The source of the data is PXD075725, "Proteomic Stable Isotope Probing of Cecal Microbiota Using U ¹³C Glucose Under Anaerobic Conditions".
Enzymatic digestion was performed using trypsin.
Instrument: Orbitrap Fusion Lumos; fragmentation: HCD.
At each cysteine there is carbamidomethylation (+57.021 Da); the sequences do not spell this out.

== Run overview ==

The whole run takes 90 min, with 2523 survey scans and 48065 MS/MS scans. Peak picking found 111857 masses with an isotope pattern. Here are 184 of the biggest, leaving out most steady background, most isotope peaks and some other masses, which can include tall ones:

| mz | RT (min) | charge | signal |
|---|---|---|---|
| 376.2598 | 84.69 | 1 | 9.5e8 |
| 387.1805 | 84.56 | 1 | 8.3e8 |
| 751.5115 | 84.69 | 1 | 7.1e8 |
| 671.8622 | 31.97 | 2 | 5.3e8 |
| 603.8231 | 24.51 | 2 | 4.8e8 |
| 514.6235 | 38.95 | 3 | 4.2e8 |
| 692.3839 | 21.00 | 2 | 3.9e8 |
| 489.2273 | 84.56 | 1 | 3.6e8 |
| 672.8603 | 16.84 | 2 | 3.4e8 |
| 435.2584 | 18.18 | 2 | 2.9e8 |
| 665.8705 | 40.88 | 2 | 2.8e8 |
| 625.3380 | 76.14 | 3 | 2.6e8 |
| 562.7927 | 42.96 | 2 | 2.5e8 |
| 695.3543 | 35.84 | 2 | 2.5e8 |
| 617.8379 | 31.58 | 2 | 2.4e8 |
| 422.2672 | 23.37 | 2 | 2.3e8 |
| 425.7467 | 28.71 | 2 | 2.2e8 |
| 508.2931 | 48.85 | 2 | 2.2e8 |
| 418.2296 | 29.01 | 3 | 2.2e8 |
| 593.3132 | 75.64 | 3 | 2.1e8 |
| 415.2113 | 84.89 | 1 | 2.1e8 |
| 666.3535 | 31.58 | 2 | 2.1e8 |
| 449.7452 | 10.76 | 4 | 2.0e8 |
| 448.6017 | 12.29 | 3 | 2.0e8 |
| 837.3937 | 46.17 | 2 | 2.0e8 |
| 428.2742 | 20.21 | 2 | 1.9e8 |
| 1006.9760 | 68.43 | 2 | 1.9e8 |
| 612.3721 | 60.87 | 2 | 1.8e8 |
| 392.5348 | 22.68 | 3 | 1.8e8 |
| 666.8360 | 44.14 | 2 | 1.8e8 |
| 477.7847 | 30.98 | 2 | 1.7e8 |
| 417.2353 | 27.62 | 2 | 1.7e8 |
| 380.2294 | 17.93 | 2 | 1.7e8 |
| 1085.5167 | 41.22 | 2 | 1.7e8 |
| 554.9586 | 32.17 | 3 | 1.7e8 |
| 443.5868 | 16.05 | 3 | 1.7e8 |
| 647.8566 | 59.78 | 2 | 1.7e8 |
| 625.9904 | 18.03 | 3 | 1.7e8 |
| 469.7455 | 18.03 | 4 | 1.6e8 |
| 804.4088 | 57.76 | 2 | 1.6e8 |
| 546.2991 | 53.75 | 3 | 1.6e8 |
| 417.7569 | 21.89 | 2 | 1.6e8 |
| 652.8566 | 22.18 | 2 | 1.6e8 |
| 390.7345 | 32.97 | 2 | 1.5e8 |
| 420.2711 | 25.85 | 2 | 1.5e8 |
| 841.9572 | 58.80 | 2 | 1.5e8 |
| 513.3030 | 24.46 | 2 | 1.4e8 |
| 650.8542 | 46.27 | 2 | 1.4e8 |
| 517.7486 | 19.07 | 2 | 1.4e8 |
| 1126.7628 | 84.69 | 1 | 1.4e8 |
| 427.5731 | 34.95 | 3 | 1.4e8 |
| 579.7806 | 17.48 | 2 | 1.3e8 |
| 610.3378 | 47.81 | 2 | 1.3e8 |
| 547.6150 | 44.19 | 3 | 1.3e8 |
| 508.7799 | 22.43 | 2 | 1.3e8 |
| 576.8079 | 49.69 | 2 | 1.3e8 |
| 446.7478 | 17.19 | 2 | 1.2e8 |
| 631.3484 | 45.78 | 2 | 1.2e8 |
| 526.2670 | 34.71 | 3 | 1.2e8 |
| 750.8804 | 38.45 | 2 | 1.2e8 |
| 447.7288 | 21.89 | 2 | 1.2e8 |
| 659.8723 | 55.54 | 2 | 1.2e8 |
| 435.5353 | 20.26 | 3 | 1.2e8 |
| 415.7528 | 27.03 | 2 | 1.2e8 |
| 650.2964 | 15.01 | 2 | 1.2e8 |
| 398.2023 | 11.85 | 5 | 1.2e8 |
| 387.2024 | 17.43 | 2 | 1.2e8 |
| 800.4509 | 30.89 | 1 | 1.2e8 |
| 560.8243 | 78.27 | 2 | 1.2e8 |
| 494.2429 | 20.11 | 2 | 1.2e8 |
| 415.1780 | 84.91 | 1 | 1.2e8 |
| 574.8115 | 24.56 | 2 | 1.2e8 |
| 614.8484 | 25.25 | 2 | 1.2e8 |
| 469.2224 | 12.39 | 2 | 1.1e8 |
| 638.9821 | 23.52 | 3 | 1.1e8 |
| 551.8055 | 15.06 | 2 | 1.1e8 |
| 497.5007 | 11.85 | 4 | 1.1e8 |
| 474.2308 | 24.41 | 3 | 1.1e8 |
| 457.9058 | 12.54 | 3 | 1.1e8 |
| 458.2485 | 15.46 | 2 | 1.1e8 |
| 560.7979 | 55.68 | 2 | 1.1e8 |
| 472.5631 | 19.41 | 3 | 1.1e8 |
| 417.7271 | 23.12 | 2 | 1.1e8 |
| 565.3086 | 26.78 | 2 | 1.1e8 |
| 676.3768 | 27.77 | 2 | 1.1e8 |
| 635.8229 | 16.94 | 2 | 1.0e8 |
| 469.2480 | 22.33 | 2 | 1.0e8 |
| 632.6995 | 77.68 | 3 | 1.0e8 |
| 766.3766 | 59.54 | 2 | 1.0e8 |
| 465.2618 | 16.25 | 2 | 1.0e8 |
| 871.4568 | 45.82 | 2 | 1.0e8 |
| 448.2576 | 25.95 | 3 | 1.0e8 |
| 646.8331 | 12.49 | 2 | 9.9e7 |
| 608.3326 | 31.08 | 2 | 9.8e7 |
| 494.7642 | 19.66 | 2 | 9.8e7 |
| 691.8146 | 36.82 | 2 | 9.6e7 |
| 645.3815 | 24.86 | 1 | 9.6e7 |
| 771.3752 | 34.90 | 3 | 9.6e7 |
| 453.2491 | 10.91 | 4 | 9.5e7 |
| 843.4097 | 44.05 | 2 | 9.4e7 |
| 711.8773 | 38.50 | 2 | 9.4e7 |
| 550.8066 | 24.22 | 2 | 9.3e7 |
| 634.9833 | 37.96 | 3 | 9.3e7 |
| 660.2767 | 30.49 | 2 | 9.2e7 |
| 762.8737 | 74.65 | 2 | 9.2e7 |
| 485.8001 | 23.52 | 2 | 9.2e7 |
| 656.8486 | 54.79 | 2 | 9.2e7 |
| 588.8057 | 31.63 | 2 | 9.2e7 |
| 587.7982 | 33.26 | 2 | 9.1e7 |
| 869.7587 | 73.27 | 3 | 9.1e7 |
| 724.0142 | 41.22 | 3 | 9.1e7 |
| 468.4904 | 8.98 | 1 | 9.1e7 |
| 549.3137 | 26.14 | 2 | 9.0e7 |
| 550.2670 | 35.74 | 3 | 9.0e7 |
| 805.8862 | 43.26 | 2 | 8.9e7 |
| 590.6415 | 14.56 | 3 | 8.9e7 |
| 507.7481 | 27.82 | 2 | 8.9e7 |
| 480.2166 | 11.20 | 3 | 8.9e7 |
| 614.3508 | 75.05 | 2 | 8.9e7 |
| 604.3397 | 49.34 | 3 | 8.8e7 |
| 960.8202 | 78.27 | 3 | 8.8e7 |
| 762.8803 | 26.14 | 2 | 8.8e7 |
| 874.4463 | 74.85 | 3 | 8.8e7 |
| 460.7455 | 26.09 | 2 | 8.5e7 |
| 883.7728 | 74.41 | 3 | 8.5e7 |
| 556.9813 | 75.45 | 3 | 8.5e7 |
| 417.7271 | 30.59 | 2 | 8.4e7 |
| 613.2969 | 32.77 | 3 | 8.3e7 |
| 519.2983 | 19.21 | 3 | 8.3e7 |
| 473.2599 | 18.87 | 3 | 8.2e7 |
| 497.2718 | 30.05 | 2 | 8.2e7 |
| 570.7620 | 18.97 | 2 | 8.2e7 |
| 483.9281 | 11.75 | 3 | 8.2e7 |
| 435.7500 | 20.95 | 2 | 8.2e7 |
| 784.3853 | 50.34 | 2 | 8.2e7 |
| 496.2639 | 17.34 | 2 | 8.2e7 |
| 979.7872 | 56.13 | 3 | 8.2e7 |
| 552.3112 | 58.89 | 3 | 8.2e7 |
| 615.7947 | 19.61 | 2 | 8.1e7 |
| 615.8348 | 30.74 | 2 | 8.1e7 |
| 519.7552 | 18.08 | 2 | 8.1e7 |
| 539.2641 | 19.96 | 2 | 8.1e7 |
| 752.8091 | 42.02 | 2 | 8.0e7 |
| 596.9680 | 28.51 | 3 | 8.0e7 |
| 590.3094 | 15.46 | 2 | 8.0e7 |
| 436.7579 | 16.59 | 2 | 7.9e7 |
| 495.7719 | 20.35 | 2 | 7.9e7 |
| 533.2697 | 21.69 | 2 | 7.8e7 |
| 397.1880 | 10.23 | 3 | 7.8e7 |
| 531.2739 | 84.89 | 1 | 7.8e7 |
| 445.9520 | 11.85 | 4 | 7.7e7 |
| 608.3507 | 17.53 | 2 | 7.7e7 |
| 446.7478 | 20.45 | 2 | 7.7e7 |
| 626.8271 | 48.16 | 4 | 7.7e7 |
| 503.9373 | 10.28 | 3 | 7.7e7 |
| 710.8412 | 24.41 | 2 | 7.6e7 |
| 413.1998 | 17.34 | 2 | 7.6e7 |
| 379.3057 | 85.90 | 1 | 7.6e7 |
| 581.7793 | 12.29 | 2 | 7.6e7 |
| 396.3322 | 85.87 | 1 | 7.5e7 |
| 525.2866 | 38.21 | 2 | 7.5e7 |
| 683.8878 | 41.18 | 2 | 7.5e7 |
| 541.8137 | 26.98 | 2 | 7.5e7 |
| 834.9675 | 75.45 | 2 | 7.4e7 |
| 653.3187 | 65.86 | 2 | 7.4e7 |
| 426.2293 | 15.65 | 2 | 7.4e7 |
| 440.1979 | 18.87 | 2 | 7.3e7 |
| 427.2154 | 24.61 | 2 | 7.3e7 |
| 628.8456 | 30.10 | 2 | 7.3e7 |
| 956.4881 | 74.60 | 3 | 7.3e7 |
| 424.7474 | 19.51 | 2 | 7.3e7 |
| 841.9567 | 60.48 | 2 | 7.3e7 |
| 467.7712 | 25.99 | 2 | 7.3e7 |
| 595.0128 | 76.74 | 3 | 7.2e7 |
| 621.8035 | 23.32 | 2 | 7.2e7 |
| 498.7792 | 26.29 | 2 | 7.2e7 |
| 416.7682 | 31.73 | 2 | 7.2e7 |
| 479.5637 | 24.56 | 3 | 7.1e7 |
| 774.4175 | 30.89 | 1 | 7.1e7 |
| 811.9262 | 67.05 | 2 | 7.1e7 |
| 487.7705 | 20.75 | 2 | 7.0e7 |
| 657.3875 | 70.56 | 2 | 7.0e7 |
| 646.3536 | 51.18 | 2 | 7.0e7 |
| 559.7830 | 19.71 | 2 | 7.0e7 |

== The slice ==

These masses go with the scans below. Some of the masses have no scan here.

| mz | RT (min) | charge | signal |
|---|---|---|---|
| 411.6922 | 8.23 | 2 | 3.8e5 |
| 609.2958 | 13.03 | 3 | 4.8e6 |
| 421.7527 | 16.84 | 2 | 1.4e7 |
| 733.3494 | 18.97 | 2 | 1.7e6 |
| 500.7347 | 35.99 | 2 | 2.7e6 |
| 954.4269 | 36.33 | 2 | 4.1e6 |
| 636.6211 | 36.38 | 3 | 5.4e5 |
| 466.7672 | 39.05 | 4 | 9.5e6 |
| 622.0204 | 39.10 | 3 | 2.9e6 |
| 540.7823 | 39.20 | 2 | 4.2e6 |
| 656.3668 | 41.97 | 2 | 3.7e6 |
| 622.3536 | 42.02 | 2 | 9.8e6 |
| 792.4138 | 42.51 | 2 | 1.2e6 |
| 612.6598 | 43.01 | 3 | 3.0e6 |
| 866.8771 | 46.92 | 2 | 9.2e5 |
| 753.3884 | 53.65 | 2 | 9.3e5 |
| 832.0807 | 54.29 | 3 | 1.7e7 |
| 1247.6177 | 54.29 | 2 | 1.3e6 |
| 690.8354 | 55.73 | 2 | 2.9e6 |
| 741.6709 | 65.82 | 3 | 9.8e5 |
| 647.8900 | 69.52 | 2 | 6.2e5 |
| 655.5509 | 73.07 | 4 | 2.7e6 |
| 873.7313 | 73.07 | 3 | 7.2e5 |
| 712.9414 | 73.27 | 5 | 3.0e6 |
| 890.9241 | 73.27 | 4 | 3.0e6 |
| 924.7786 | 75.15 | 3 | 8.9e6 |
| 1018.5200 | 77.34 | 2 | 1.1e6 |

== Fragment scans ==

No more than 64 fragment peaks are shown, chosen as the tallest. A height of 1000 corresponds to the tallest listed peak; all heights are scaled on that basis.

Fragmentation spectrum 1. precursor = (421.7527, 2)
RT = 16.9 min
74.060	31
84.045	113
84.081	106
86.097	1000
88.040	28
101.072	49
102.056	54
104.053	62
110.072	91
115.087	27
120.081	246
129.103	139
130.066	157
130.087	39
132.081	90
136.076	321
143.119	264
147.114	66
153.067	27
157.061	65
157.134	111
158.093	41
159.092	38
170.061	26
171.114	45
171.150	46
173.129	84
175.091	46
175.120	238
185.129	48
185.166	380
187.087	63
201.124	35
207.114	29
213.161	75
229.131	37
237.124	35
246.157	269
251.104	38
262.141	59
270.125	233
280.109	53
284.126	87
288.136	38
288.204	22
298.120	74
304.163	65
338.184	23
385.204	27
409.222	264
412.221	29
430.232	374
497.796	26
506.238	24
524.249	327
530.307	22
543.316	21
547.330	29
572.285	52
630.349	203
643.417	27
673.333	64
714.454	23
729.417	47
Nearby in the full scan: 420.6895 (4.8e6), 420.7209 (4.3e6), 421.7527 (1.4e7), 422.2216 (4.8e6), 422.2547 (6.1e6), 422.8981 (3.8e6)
Marked peaks: 84.081 [K-17 immonium], 86.097 [L/I immonium], 88.040 [D immonium], 129.103 [y1-18], 130.087 [y1-17], 147.114 [y1], 185.166 [a2], 213.161 [b2], 262.141 [y2], 284.126 [internal PAD], 412.221 [y4-18], 430.232 [y4], 543.316 [y5], 630.349 [y6], 729.417 [y7]
Possible sequences:
- IVSLPADK	0.99

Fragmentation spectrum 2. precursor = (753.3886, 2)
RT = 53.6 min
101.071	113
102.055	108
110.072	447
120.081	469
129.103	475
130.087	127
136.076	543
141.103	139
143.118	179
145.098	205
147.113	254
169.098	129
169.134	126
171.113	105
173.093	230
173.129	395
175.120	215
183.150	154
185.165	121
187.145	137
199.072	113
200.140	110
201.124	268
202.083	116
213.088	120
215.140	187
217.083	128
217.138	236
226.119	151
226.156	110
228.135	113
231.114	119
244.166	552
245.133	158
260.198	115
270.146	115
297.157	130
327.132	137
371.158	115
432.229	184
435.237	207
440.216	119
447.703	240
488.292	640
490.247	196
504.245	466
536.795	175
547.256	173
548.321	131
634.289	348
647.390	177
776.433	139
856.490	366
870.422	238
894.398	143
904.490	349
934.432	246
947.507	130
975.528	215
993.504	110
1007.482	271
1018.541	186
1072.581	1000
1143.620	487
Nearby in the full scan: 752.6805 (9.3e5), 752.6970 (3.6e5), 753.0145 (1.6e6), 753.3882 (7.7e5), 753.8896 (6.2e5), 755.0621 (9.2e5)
Marked peaks: 101.071 [Q immonium], 102.055 [E immonium], 129.103 [y1-18], 130.087 [y1-17], 145.098 [a2], 147.113 [y1], 173.093 [b2], 260.198 [y2], 371.158 [b4-18], 488.292 [y4], 947.507 [y8], 1018.541 [y9]
Possible sequences:
- TAESVAMQSIPMIK	0.90

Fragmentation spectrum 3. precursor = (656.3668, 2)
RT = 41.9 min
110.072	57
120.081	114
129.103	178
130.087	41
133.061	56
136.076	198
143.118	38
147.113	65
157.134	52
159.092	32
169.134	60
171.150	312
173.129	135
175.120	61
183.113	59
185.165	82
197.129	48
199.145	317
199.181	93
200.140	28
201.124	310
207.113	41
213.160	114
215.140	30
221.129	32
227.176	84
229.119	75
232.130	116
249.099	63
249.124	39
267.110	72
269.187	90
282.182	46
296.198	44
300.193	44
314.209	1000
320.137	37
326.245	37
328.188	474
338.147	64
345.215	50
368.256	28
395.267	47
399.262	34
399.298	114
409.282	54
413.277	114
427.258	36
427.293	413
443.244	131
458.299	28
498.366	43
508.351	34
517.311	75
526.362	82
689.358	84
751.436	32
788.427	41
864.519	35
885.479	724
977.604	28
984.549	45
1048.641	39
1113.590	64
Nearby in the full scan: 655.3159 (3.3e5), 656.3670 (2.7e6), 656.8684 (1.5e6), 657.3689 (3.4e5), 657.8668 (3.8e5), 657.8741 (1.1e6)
Marked peaks: 171.150 [a2], 175.120 [y1], 199.145 [b2], 296.198 [internal VPV], 300.193 [a3], 328.188 [b3], 399.262 [a4], 427.258 [b4], 443.244 [y9^2], 517.311 [y5], 689.358 [y7], 788.427 [y8], 885.479 [y9], 984.549 [y10], 1113.590 [y11]
Possible sequences:
- VVEVPVGDALTGR	0.99

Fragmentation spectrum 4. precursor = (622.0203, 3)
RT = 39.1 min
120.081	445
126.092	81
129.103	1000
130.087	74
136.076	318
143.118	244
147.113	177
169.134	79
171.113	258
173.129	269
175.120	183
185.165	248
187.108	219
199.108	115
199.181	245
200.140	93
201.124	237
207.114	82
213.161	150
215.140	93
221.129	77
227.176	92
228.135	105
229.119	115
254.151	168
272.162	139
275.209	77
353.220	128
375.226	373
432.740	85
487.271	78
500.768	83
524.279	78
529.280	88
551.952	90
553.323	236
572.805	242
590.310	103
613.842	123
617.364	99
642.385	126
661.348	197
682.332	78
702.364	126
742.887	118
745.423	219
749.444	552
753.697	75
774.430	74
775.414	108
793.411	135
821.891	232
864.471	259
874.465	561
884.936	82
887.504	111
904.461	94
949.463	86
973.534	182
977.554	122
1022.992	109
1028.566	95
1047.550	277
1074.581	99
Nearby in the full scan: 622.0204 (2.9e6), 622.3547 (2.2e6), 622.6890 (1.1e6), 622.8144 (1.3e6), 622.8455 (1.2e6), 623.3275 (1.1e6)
Marked peaks: 175.120 [y1], 375.226 [y7^2], 432.740 [y8^2], 487.271 [b4], 553.323 [y5], 749.444 [y7], 864.471 [y8], 887.504 [b8], 977.554 [y9]
Possible sequences:
- MKQVTVTVIDPVGLHAR	0.90

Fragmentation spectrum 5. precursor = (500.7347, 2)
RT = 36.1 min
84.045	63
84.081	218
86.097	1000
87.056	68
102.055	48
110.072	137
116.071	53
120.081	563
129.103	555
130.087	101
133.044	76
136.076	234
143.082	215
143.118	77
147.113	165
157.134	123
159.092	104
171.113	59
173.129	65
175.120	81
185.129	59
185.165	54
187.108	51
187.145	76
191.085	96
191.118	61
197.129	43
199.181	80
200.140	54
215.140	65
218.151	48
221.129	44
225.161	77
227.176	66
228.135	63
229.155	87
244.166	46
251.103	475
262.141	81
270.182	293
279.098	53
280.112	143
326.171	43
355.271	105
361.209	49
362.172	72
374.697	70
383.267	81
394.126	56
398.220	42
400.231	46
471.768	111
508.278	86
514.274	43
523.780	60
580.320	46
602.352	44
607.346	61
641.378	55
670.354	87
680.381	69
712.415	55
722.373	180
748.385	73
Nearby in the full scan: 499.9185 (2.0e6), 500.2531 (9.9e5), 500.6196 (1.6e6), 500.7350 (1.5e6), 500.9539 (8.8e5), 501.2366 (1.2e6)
Marked peaks: 84.081 [K-17 immonium], 120.081 [F immonium], 129.103 [y1-18], 130.087 [y1-17], 136.076 [Y immonium], 147.113 [y1], 251.103 [a2], 262.141 [y2], 279.098 [b2], 361.209 [y3], 362.172 [internal DVF], 394.126 [b3], 508.278 [y4], 607.346 [y5], 722.373 [y6]
Possible sequences:
- DYDVFVDK	0.99
Further peaks fit a co-eluting peptide: GGILLLANPHNPAGR [z=3] - 175.120 [y1], 228.135 [b3], 400.231 [y4], 514.274 [y5], 748.385 [y7]

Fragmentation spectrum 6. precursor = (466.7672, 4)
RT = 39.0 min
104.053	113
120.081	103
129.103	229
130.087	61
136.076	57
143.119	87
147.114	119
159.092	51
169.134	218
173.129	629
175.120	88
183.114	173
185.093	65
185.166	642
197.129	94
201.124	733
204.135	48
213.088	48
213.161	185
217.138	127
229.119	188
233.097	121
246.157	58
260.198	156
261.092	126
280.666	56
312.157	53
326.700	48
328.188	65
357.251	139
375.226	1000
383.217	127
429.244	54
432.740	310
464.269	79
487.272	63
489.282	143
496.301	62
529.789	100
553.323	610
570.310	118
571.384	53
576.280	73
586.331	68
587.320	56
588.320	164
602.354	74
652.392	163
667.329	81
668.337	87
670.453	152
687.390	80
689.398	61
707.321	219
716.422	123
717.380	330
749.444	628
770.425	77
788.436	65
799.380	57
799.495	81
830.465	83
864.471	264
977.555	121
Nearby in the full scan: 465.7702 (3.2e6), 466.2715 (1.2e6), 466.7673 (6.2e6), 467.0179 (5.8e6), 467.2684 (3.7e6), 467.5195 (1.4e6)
The same neutral mass as scan 4, in a different charge state and at about the same time. Shared peaks include scan 4's b4, y1, y5, y7, y7^2, y8, y8^2 and y9.
Marked peaks: 104.053 [M immonium], 169.134 [internal PV-28], 173.129 [internal VT-28], 175.120 [y1], 183.114 [internal VT-18], 185.093 [internal DP-28], 185.166 [internal VI-28], 197.129 [internal PV], 201.124 [internal VT], 213.088 [internal DP], 213.161 [internal VI], 229.119 [internal ID], 246.157 [y2], 312.157 [internal DPV], 326.700 [y6^2], 328.188 [internal VID], 375.226 [y7^2], 383.217 [y3], 432.740 [y8^2], 487.272 [b4], 489.282 [y9^2], 496.301 [y4], 553.323 [y5], 570.310 [b5-18], 588.320 [b5], 652.392 [y6], 687.390 [b6], 689.398 [y13^2], 749.444 [y7], 770.425 [b7-18], 788.436 [b7], 864.471 [y8], 977.555 [y9]
Possible sequences:
- MKQVTVTVIDPVGLHAR	0.99

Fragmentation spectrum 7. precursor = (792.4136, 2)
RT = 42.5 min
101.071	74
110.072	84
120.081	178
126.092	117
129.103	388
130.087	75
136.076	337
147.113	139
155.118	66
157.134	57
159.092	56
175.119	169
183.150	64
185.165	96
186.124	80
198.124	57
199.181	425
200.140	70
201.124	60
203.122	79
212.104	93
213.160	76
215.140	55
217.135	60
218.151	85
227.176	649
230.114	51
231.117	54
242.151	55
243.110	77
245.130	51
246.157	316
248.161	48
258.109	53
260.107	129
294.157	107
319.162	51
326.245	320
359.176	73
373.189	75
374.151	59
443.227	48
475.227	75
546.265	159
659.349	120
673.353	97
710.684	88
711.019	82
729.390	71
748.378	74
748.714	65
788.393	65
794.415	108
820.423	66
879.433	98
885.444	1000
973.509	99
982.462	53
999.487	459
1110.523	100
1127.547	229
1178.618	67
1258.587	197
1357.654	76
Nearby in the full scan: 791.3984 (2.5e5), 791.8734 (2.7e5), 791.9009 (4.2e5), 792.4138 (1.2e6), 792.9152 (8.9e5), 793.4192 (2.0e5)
Marked peaks: 101.071 [Q immonium], 175.119 [y1], 185.165 [internal LV-28], 199.181 [a2], 203.122 [internal VM-28], 212.104 [internal NP], 213.160 [internal LV], 227.176 [b2], 231.117 [internal VM], 243.110 [internal QN], 246.157 [y2], 260.107 [internal MQ], 326.245 [b3], 359.176 [internal VMQ], 374.151 [internal MQN], 443.227 [y8^2], 475.227 [y4], 546.265 [y5], 659.349 [y6], 788.393 [y7], 885.444 [y8], 982.462 [y9-17], 999.487 [y9], 1110.523 [y10-17], 1127.547 [y10], 1258.587 [y11], 1357.654 [y12]
Possible sequences:
- LLVMQNPELANDAR	0.99

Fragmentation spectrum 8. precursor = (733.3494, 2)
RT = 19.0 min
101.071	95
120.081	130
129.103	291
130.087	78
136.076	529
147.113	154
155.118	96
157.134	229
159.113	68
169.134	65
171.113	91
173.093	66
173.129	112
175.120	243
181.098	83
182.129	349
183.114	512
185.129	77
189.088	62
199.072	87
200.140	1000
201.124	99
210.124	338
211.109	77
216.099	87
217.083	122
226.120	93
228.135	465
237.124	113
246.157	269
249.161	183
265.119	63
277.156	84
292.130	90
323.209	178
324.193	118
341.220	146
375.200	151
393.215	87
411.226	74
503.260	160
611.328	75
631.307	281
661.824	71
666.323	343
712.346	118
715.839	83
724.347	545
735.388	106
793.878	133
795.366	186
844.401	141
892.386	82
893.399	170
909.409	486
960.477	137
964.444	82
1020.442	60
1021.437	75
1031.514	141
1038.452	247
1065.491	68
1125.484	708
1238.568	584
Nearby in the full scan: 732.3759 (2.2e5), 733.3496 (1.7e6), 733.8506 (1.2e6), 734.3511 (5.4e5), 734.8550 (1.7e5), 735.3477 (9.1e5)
Marked peaks: 101.071 [a1], 136.076 [Y immonium], 173.129 [internal LS-28], 175.120 [y1], 183.114 [internal LS-18], 189.088 [internal SE-28], 199.072 [internal SE-18], 200.140 [a2], 201.124 [internal LS], 210.124 [b2-18], 211.109 [b2-17], 217.083 [internal SE], 228.135 [b2], 246.157 [y2], 292.130 [internal YQ], 323.209 [b3-18], 324.193 [b3-17], 341.220 [b3], 375.200 [y3], 411.226 [b4-17], 503.260 [y4], 666.323 [y5], 724.347 [parent-18^2], 795.366 [y6], 892.386 [y7-17], 909.409 [y7], 1020.442 [y8-18], 1021.437 [y8-18 13C], 1038.452 [y8], 1125.484 [y9], 1238.568 [y10]
Possible sequences:
- QVLSENEYQEAR	0.99

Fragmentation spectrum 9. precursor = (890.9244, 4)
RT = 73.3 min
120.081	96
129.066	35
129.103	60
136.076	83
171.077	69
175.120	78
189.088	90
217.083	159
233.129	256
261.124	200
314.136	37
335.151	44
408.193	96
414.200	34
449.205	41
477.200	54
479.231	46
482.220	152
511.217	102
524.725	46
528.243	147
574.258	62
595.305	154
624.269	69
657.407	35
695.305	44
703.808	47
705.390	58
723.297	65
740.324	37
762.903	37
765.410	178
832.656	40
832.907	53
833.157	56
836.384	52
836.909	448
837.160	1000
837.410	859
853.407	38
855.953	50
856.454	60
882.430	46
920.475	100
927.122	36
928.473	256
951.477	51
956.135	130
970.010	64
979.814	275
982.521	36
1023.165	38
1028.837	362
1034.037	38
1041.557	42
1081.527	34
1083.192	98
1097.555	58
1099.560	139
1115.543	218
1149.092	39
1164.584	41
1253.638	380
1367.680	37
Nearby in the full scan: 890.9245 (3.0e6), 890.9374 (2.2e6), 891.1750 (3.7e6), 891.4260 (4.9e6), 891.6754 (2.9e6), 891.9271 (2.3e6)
Marked peaks: 120.081 [F immonium], 136.076 [Y immonium], 175.120 [y1], 189.088 [a2], 217.083 [b2], 314.136 [b3], 408.193 [internal PYF], 449.205 [a4], 477.200 [b4], 479.231 [internal PYFA], 624.269 [b5], 657.407 [y6], 695.305 [b6], 705.390 [y13^2], 762.903 [y14^2], 836.909 [y30^4], 837.160 [y30^4 13C], 837.410 [y30^4 13C2], 855.953 [y16^2], 856.454 [y16^2 13C], 920.475 [y17^2], 927.122 [y25^3], 956.135 [y26^3], 970.010 [y18^2], 979.814 [y27^3], 982.521 [y9], 1028.837 [y28^3], 1034.037 [y19^2], 1083.192 [y29^3], 1097.555 [y10], 1099.560 [y20^2], 1115.543 [y30^3], 1149.092 [y21^2]
Possible sequences:
- TDPYFASDETHVMQVESVDALKDMGHGVNLVR	0.99
Further peaks fit a co-eluting peptide: IADNNPDIYGIIFCR [z=2] - 335.151 [y2], 414.200 [b4], 482.220 [y3], 528.243 [b5], 595.305 [y4], 740.324 [b7], 765.410 [y6], 853.407 [b8], 928.473 [y7], 1041.557 [y8], 1253.638 [y10], 1367.680 [y11]

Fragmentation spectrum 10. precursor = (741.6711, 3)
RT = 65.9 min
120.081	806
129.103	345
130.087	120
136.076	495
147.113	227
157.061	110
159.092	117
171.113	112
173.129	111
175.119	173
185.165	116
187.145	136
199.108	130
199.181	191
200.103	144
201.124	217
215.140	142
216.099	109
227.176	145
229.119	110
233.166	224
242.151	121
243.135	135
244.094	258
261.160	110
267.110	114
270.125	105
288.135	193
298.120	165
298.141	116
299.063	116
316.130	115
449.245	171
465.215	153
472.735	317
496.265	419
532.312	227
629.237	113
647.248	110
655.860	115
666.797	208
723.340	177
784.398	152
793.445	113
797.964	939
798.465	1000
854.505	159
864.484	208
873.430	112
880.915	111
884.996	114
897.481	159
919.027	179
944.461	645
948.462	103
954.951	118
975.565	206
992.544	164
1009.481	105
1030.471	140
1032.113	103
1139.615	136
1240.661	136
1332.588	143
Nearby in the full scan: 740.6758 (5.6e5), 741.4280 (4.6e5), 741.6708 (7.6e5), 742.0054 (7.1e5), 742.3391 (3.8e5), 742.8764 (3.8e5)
Marked peaks: 120.081 [F immonium], 136.076 [Y immonium], 159.092 [W immonium], 175.119 [y1], 288.135 [a2], 298.120 [b2-18], 316.130 [b2], 472.735 [y8^2], 496.265 [y4], 647.248 [b5-18], 666.797 [y12^2], 723.340 [y13^2], 880.915 [y16^2], 944.461 [y8], 1332.588 [y12]
Possible sequences:
- EWFDSLIGDSEPTSYPHSR	0.90

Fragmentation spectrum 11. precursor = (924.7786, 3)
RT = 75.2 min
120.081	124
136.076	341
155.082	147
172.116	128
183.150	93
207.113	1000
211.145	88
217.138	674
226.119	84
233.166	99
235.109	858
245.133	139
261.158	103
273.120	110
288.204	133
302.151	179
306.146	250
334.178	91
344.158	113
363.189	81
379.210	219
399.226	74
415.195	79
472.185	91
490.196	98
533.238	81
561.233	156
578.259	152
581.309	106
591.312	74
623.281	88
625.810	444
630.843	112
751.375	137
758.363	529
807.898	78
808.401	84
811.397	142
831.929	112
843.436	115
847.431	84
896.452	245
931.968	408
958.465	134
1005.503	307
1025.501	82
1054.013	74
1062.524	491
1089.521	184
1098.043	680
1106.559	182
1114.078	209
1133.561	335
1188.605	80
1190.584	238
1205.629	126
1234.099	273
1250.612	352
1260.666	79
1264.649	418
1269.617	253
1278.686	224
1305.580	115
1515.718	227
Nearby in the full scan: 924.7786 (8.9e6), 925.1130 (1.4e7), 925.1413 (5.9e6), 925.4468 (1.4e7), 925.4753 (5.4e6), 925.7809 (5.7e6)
Marked peaks: 120.081 [F immonium], 136.076 [Y immonium], 207.113 [a2], 235.109 [b2], 273.120 [internal ASN], 306.146 [b3], 344.158 [internal ASNA], 379.210 [y3], 490.196 [b5-17], 561.233 [b6-17], 578.259 [b6], 623.281 [y5], 751.375 [y6], 831.929 [y14^2], 847.431 [y7-17], 896.452 [y15^2], 931.968 [y16^2], 1005.503 [y17^2], 1054.013 [y18-17^2], 1062.524 [y18^2], 1098.043 [y19^2], 1106.559 [y9], 1133.561 [y20^2], 1188.605 [y10-17], 1190.584 [y21^2], 1205.629 [y10], 1234.099 [y22^2], 1269.617 [y23^2]
Possible sequences:
- AYASNAANFAETEQVVNQIKEDFGR	0.99

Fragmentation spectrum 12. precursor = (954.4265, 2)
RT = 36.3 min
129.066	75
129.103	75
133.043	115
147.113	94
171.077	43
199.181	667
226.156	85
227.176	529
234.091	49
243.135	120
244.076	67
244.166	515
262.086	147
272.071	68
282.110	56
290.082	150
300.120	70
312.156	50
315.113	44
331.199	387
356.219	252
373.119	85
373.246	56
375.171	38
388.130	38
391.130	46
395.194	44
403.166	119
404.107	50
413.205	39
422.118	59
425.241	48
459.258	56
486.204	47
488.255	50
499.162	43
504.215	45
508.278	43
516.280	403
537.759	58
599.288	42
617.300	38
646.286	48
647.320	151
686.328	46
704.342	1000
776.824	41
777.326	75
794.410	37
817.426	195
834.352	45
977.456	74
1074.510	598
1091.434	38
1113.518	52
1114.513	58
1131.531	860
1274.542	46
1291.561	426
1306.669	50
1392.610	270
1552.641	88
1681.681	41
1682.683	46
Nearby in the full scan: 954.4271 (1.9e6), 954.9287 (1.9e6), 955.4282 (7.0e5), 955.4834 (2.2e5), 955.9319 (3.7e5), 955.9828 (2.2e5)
Marked peaks: 129.103 [y1-18], 133.043 [C(cam) immonium], 147.113 [y1], 199.181 [a2], 226.156 [y2-18], 227.176 [b2], 234.091 [internal CT-28], 243.135 [internal LE], 244.076 [internal CT-18], 244.166 [y2], 262.086 [internal CT], 272.071 [internal EC-18], 290.082 [internal EC], 315.113 [internal CGP], 331.199 [y3], 356.219 [b3], 373.119 [internal ECT-18], 391.130 [internal ECT], 403.166 [internal LEC], 404.107 [internal CTC-18], 422.118 [internal CTC], 459.258 [y4], 504.215 [internal LECT], 516.280 [y5], 537.759 [y10^2], 599.288 [b5-18], 617.300 [b5], 646.286 [y12^2], 647.320 [y6], 686.328 [y7-18], 704.342 [y7], 776.824 [y14^2], 777.326 [b6], 817.426 [y8], 834.352 [b7], 977.456 [y9], 1074.510 [y10], 1091.434 [b9], 1113.518 [y11-18], 1114.513 [y11-17], 1131.531 [y11], 1274.542 [y12-17], 1291.561 [y12], 1392.610 [y13], 1552.641 [y14], 1681.681 [y15], 1682.683 [y15 13C]
Possible sequences:
- ILECTCGPCIGMGQSPK	0.99

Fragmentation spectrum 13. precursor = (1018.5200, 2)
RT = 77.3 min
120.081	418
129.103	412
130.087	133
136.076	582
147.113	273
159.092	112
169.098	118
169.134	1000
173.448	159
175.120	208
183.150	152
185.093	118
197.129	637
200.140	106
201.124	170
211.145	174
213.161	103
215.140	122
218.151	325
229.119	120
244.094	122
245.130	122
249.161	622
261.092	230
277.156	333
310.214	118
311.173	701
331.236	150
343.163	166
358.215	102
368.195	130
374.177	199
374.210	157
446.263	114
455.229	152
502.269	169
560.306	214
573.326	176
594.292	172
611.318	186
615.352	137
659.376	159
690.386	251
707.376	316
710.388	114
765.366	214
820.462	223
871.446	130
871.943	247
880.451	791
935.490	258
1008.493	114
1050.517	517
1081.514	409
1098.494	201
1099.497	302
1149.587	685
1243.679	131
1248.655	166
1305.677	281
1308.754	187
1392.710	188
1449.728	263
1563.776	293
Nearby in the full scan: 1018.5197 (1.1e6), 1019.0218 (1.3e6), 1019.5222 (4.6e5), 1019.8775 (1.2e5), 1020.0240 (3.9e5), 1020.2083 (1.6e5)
Marked peaks: 120.081 [F immonium], 129.103 [y1-18], 130.087 [y1-17], 136.076 [Y immonium], 147.113 [y1], 169.134 [internal PV-28], 183.150 [internal LP-28], 197.129 [internal PV], 200.140 [y2-18], 201.124 [y2-17], 211.145 [internal LP], 218.151 [y2], 229.119 [internal DI], 249.161 [a2], 277.156 [b2], 310.214 [internal LPV], 311.173 [internal PVN], 331.236 [y3], 343.163 [internal NDI], 368.195 [internal PVNG], 374.210 [b3], 446.263 [y4], 455.229 [internal PVNGS], 560.306 [y5], 707.376 [y6], 820.462 [y7], 871.446 [y17-18^2], 871.943 [y17-17^2], 880.451 [y17^2], 935.490 [y8], 1050.517 [y9], 1149.587 [y10], 1248.655 [y11], 1305.677 [y12], 1392.710 [y13], 1449.728 [y14], 1563.776 [y15]
Possible sequences:
- YLPVNGSGVVDDIFNDIAK	0.99

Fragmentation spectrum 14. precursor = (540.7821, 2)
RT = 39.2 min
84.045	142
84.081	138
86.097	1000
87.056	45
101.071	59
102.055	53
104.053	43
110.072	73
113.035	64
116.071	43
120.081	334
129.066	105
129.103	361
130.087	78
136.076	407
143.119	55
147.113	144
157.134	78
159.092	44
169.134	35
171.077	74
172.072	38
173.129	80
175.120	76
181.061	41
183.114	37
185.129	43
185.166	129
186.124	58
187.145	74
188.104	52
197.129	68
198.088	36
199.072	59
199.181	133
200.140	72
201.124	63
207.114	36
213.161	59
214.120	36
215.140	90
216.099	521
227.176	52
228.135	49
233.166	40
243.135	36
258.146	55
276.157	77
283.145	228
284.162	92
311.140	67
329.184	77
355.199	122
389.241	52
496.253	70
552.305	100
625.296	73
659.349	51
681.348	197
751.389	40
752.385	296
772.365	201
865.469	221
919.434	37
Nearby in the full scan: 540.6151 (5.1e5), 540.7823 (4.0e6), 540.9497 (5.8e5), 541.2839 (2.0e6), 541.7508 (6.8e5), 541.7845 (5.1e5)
Marked peaks: 84.045 [E-18 immonium], 84.081 [K-17 immonium], 86.097 [L/I immonium], 87.056 [N immonium], 102.055 [E immonium], 129.103 [y1-18], 130.087 [y1-17], 136.076 [Y immonium], 147.113 [y1], 157.134 [internal LA-28], 185.129 [internal LA], 188.104 [a2], 198.088 [b2-18], 199.072 [b2-17], 200.140 [internal NL-28], 215.140 [internal LE-28], 216.099 [b2], 228.135 [internal NL], 243.135 [internal LE], 258.146 [y2-18], 276.157 [y2], 329.184 [b3], 389.241 [y3], 552.305 [y4], 681.348 [y5], 752.385 [y6], 865.469 [y7]
Possible sequences:
- TNLAEYLEK	0.99
Further peaks fit a co-eluting peptide: YFFEASYR [z=2] - 175.120 [y1], 311.140 [b2], 496.253 [y4], 625.296 [y5], 772.365 [y6], 919.434 [y7]

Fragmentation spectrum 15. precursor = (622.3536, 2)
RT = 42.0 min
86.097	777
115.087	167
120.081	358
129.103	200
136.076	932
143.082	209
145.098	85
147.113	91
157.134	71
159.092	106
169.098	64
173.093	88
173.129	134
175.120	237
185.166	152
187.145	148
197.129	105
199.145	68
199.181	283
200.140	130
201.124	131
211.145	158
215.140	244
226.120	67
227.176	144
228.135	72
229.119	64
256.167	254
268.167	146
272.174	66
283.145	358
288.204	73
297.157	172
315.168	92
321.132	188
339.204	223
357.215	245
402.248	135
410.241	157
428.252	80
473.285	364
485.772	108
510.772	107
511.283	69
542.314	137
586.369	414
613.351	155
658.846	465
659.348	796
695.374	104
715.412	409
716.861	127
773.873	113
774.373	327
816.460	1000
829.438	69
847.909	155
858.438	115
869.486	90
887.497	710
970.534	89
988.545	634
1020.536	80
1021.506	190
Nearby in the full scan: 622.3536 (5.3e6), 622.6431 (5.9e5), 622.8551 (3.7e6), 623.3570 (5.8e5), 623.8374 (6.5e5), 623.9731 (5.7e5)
Marked peaks: 86.097 [L/I immonium], 115.087 [a2], 143.082 [b2], 145.098 [internal TA-28], 173.093 [internal TA], 175.120 [y1], 187.145 [internal LT-28], 197.129 [internal LT-18], 200.140 [internal NL-28], 215.140 [internal LT], 228.135 [internal NL], 256.167 [b3], 288.204 [y2], 339.204 [b4-18], 357.215 [b4], 402.248 [y3], 410.241 [b5-18], 428.252 [b5], 473.285 [y4], 485.772 [y9-18^2], 542.314 [y10-18^2], 586.369 [y5], 613.351 [parent-18^2], 715.412 [y6], 816.460 [y7], 869.486 [y8-18], 887.497 [y8], 970.534 [y9-18], 988.545 [y9]
Possible sequences:
- AALTATEIANLR	0.99

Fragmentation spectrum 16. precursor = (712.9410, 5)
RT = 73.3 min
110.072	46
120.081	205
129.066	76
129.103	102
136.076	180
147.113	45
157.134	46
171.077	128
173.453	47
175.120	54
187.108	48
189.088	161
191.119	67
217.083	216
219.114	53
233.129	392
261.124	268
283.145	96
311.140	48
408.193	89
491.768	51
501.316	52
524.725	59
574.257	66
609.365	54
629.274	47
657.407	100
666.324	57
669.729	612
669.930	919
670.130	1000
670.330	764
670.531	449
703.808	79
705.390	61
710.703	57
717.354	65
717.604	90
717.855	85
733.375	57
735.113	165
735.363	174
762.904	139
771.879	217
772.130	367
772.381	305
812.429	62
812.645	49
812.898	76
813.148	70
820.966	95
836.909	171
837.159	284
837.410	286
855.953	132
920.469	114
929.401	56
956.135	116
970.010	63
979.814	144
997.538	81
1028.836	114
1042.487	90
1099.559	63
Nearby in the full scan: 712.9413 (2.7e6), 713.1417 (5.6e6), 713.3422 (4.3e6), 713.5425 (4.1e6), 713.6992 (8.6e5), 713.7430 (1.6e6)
Same neutral mass as scan 9, at another charge and at about the same time. Shared peaks include that scan's y14^2, y16^2, y17^2, y18^2, y20^2, y26^3, y27^3 and y28^3.
Marked peaks: 110.072 [H immonium], 120.081 [F immonium], 136.076 [Y immonium], 175.120 [y1], 189.088 [a2], 217.083 [b2], 408.193 [internal PYF], 491.768 [y9^2], 501.316 [y4], 657.407 [y6], 669.729 [y30^5], 669.930 [y30^5 13C], 670.130 [y30^5 13C2], 670.330 [y30^5 13C3], 705.390 [y13^2], 733.375 [y20^3], 762.904 [y14^2], 855.953 [y16^2], 920.469 [y17^2], 956.135 [y26^3], 970.010 [y18^2], 979.814 [y27^3], 1028.836 [y28^3], 1099.559 [y20^2]
Possible sequences:
- TDPYFASDETHVMQVESVDALKDMGHGVNLVR	0.90

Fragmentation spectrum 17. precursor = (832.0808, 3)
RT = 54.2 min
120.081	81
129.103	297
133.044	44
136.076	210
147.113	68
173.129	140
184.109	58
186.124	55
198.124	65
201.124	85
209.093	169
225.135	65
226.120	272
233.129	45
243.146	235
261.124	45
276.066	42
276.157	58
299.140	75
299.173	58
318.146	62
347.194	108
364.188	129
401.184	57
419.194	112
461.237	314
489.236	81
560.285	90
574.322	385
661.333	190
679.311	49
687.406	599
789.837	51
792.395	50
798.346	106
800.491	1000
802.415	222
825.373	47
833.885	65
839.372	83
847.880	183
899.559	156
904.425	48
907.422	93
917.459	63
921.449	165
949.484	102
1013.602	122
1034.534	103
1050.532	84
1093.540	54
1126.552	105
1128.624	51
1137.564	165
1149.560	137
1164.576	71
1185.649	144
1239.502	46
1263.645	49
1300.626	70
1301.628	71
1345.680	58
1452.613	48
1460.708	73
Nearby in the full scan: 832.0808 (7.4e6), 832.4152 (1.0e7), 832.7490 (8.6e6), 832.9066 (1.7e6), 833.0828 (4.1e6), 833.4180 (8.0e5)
Marked peaks: 129.103 [y1-18], 133.044 [C(cam) immonium], 136.076 [Y immonium], 147.113 [y1], 225.135 [b2-18], 226.120 [b2-17], 233.129 [internal PY-28], 243.146 [b2], 261.124 [internal PY], 276.066 [internal DC], 276.157 [y2], 299.173 [internal INA], 318.146 [internal PGY], 347.194 [y3], 419.194 [internal PGYT], 461.237 [y4], 489.236 [internal PYLD], 560.285 [b5], 574.322 [y5], 661.333 [b6], 679.311 [internal PGYTPY], 687.406 [y6], 789.837 [b14-17^2], 798.346 [b14^2], 800.491 [y7], 839.372 [b15-17^2], 847.880 [b15^2], 899.559 [y8], 904.425 [b16^2], 917.459 [y16^2], 921.449 [b8], 1013.602 [y9], 1034.534 [b9], 1126.552 [y20^2], 1128.624 [y10], 1149.560 [b10], 1185.649 [y11], 1345.680 [y12], 1460.708 [y13]
Possible sequences:
- NKPGYTPYLDCGDNVIIINAEK	0.99

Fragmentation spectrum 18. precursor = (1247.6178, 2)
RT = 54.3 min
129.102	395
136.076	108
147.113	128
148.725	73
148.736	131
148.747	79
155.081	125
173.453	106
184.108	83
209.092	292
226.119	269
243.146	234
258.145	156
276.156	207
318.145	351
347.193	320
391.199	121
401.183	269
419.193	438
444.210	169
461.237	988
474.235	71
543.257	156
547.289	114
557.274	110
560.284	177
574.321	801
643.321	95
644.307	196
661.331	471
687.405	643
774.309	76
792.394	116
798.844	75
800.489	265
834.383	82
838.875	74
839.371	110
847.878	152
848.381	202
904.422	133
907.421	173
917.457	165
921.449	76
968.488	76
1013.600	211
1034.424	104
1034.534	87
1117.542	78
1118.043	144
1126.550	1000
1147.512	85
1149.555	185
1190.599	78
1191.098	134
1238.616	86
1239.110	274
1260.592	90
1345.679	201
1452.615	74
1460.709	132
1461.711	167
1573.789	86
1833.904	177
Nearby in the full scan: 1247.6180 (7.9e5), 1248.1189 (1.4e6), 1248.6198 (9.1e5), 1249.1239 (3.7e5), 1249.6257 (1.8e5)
The same neutral mass as scan 17, at another charge and at about the same time. Recurring here: scan 17's y5, y6, y7, y9, y12, y13, y16^2 and y20^2.
Marked peaks: 129.102 [y1-18], 136.076 [Y immonium], 147.113 [y1], 155.081 [internal PG], 226.119 [b2-17], 243.146 [b2], 258.145 [y2-18], 276.156 [y2], 318.145 [internal PGY], 347.193 [y3], 419.193 [internal PGYT], 444.210 [y4-17], 461.237 [y4], 543.257 [b5-17], 560.284 [b5], 574.321 [y5], 643.321 [b6-18], 644.307 [b6-17], 661.331 [b6], 687.405 [y6], 800.489 [y7], 838.875 [b15-18^2], 839.371 [b15-17^2], 847.878 [b15^2], 848.381 [b15^2 13C], 904.422 [b16^2], 917.457 [y16^2], 921.449 [b8], 1013.600 [y9], 1034.534 [b9], 1117.542 [y20-18^2], 1118.043 [y20-17^2], 1126.550 [y20^2], 1149.555 [b10], 1190.599 [y21^2], 1191.098 [y21^2 13C], 1238.616 [parent-18^2], 1239.110 [parent-17^2], 1345.679 [y12], 1460.709 [y13], 1461.711 [y13 13C], 1573.789 [y14], 1833.904 [y16]
Possible sequences:
- NKPGYTPYLDCGDNVIIINAEK	0.99

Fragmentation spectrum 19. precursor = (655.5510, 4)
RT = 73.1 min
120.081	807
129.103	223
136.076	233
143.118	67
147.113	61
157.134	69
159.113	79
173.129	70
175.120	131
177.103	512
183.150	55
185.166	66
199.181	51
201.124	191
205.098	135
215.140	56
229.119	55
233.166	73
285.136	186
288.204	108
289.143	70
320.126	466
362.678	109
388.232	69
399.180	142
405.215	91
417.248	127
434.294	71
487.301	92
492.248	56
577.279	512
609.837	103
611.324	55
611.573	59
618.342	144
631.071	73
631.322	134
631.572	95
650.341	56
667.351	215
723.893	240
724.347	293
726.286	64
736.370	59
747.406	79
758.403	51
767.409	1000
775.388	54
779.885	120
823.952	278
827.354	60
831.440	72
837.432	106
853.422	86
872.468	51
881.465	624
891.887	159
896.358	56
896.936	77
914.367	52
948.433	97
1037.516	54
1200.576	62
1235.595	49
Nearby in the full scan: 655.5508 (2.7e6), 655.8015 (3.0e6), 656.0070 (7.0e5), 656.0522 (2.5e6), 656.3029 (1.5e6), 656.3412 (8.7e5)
Marked peaks: 120.081 [F immonium], 136.076 [Y immonium], 175.120 [y1], 285.136 [b2], 288.204 [y2], 289.143 [y4^2], 362.678 [y5^2], 399.180 [b3], 417.248 [y3], 492.248 [internal EKYA], 577.279 [y4], 724.347 [y5], 726.286 [b6], 779.885 [y12^2], 837.432 [y6], 853.422 [y13^2], 891.887 [b15^2], 896.358 [b8-18], 896.936 [y14^2], 914.367 [b8], 948.433 [b16^2], 1037.516 [y8], 1200.576 [y9]
Possible sequences:
- FHNPDDTSFTEKYAELFCELR	0.99
Further peaks fit a co-eluting peptide: GFDISLDTTREIMVAAAR [z=3] - 205.098 [b2], 320.126 [b3], 388.232 [y4], 487.301 [y5], 618.342 [y6], 1235.595 [b11]

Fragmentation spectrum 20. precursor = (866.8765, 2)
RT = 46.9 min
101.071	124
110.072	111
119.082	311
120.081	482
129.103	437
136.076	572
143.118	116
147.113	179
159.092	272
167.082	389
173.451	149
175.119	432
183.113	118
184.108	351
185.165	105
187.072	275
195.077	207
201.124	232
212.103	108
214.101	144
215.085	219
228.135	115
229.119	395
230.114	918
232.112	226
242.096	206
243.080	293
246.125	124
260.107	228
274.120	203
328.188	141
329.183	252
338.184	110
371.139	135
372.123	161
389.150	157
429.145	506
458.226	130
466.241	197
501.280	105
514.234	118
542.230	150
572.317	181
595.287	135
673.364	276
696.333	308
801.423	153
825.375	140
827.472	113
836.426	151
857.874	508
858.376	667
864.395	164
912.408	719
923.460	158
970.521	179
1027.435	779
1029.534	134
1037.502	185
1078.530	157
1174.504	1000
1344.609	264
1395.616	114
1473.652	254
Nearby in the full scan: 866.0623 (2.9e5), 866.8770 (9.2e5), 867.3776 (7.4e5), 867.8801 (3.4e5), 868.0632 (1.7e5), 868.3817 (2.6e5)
Marked peaks: 101.071 [a1], 120.081 [F immonium], 136.076 [Y immonium], 175.119 [y1], 187.072 [internal EG], 232.112 [a2], 242.096 [b2-18], 243.080 [b2-17], 260.107 [b2], 338.184 [y2], 371.139 [b3-18], 372.123 [b3-17], 389.150 [b3], 429.145 [b4-17], 466.241 [y3], 542.230 [b5-17], 595.287 [y4], 696.333 [y5], 825.375 [y6], 857.874 [parent-18^2], 858.376 [parent-18^2 13C], 912.408 [y7], 1027.435 [y8], 1174.504 [y9], 1344.609 [y11], 1473.652 [y12]
Possible sequences:
- QMEGLFDSETEQYR	0.99

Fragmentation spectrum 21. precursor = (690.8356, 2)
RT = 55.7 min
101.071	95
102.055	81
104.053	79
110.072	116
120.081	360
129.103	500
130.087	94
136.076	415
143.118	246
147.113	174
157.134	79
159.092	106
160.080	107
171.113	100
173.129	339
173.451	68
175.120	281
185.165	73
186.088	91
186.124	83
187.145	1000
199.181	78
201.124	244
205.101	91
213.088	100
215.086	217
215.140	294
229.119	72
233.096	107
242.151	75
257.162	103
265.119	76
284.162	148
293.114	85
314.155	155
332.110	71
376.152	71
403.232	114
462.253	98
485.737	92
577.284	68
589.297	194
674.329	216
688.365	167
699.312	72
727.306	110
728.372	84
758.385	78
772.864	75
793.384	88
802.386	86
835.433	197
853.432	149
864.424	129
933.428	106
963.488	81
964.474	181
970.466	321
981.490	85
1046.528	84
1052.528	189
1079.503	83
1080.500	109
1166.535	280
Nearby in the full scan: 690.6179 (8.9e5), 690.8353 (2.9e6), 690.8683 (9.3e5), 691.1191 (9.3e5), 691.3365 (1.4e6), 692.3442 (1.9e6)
Marked peaks: 102.055 [E immonium], 120.081 [F immonium], 175.120 [y1], 187.145 [a2], 215.140 [b2], 284.162 [b3-18], 332.110 [internal SDE], 403.232 [y3], 589.297 [y5], 688.365 [y6], 835.433 [y7], 964.474 [y8], 1079.503 [y9], 1080.500 [y9 13C], 1166.535 [y10]
Possible sequences:
- TLSDEFVADIDR	0.99

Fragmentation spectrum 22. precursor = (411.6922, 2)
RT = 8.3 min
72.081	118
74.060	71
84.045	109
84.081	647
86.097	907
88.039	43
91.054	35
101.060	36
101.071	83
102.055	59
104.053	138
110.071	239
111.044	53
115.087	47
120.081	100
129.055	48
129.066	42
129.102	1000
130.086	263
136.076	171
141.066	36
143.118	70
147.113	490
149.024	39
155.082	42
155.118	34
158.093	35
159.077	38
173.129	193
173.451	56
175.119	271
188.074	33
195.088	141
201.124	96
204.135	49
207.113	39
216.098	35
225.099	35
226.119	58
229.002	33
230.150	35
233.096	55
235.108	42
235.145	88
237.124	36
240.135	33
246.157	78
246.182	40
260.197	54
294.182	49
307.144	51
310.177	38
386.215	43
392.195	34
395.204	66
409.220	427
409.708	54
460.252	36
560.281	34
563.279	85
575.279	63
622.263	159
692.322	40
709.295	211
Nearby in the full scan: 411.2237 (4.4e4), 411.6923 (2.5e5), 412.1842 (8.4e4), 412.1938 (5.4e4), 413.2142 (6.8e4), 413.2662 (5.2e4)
Marked peaks: 84.081 [K-17 immonium], 86.097 [L/I immonium], 129.102 [y1-18], 130.086 [y1-17], 147.113 [y1], 173.129 [a2], 201.124 [b2], 230.150 [a3], 240.135 [b3-18], 307.144 [y2], 622.263 [y6], 709.295 [y7]
Possible sequences:
- ISGGSNCK	0.95

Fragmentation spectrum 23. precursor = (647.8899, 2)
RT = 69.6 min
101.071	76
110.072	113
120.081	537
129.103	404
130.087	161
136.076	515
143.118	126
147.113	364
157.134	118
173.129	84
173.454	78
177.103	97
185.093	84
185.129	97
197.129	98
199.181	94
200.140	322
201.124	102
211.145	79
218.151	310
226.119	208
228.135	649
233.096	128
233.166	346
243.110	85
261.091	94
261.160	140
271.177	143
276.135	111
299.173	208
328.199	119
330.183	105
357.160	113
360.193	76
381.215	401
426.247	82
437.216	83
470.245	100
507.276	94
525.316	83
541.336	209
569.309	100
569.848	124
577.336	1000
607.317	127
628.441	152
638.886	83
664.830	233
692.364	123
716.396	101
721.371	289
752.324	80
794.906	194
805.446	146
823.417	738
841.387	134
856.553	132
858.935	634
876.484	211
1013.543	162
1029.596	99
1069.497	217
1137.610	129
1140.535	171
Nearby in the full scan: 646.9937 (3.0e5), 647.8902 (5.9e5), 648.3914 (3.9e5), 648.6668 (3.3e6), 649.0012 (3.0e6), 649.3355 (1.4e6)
Marked peaks: 101.071 [Q immonium], 129.103 [a2], 130.087 [y1-17], 147.113 [y1], 541.336 [y10^2], 569.848 [y11^2], 628.441 [y6], 638.886 [parent-18^2], 856.553 [y8]
Possible sequences:
- GVGPQDIAIAIIK	0.90
Further peaks fit a co-eluting peptide: GGIAGFIDAEHALDPVYAK [z=3] - 218.151 [y2], 228.135 [b3], 299.173 [b4], 381.215 [y3], 577.336 [y5], 692.364 [y6], 805.446 [y7], 876.484 [y8], 1013.543 [y9]

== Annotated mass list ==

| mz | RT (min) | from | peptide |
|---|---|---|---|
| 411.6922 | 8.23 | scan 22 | ISGGSNCK |
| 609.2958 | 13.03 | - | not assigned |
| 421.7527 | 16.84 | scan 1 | IVSLPADK |
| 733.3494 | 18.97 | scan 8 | QVLSENEYQEAR |
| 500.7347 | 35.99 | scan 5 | DYDVFVDK |
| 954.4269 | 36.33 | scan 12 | ILECTCGPCIGMGQSPK |
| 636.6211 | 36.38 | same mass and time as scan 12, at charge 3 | ILECTCGPCIGMGQSPK |
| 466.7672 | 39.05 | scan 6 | MKQVTVTVIDPVGLHAR |
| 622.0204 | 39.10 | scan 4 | MKQVTVTVIDPVGLHAR |
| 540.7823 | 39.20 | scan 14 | TNLAEYLEK |
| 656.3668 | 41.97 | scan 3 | VVEVPVGDALTGR |
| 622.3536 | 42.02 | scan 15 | AALTATEIANLR |
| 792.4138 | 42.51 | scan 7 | LLVMQNPELANDAR |
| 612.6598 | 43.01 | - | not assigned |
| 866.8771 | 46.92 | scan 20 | QMEGLFDSETEQYR |
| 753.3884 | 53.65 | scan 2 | TAESVAMQSIPMIK |
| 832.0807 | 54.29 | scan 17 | NKPGYTPYLDCGDNVIIINAEK |
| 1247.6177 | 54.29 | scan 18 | NKPGYTPYLDCGDNVIIINAEK |
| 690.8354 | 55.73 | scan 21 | TLSDEFVADIDR |
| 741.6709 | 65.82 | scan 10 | EWFDSLIGDSEPTSYPHSR |
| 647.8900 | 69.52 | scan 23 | GVGPQDIAIAIIK |
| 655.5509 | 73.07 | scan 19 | FHNPDDTSFTEKYAELFCELR |
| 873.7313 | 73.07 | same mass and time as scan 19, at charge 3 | FHNPDDTSFTEKYAELFCELR |
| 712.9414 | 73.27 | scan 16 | TDPYFASDETHVMQVESVDALKDMGHGVNLVR |
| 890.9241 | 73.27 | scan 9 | TDPYFASDETHVMQVESVDALKDMGHGVNLVR |
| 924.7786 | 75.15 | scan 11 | AYASNAANFAETEQVVNQIKEDFGR |
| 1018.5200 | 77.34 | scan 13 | YLPVNGSGVVDDIFNDIAK |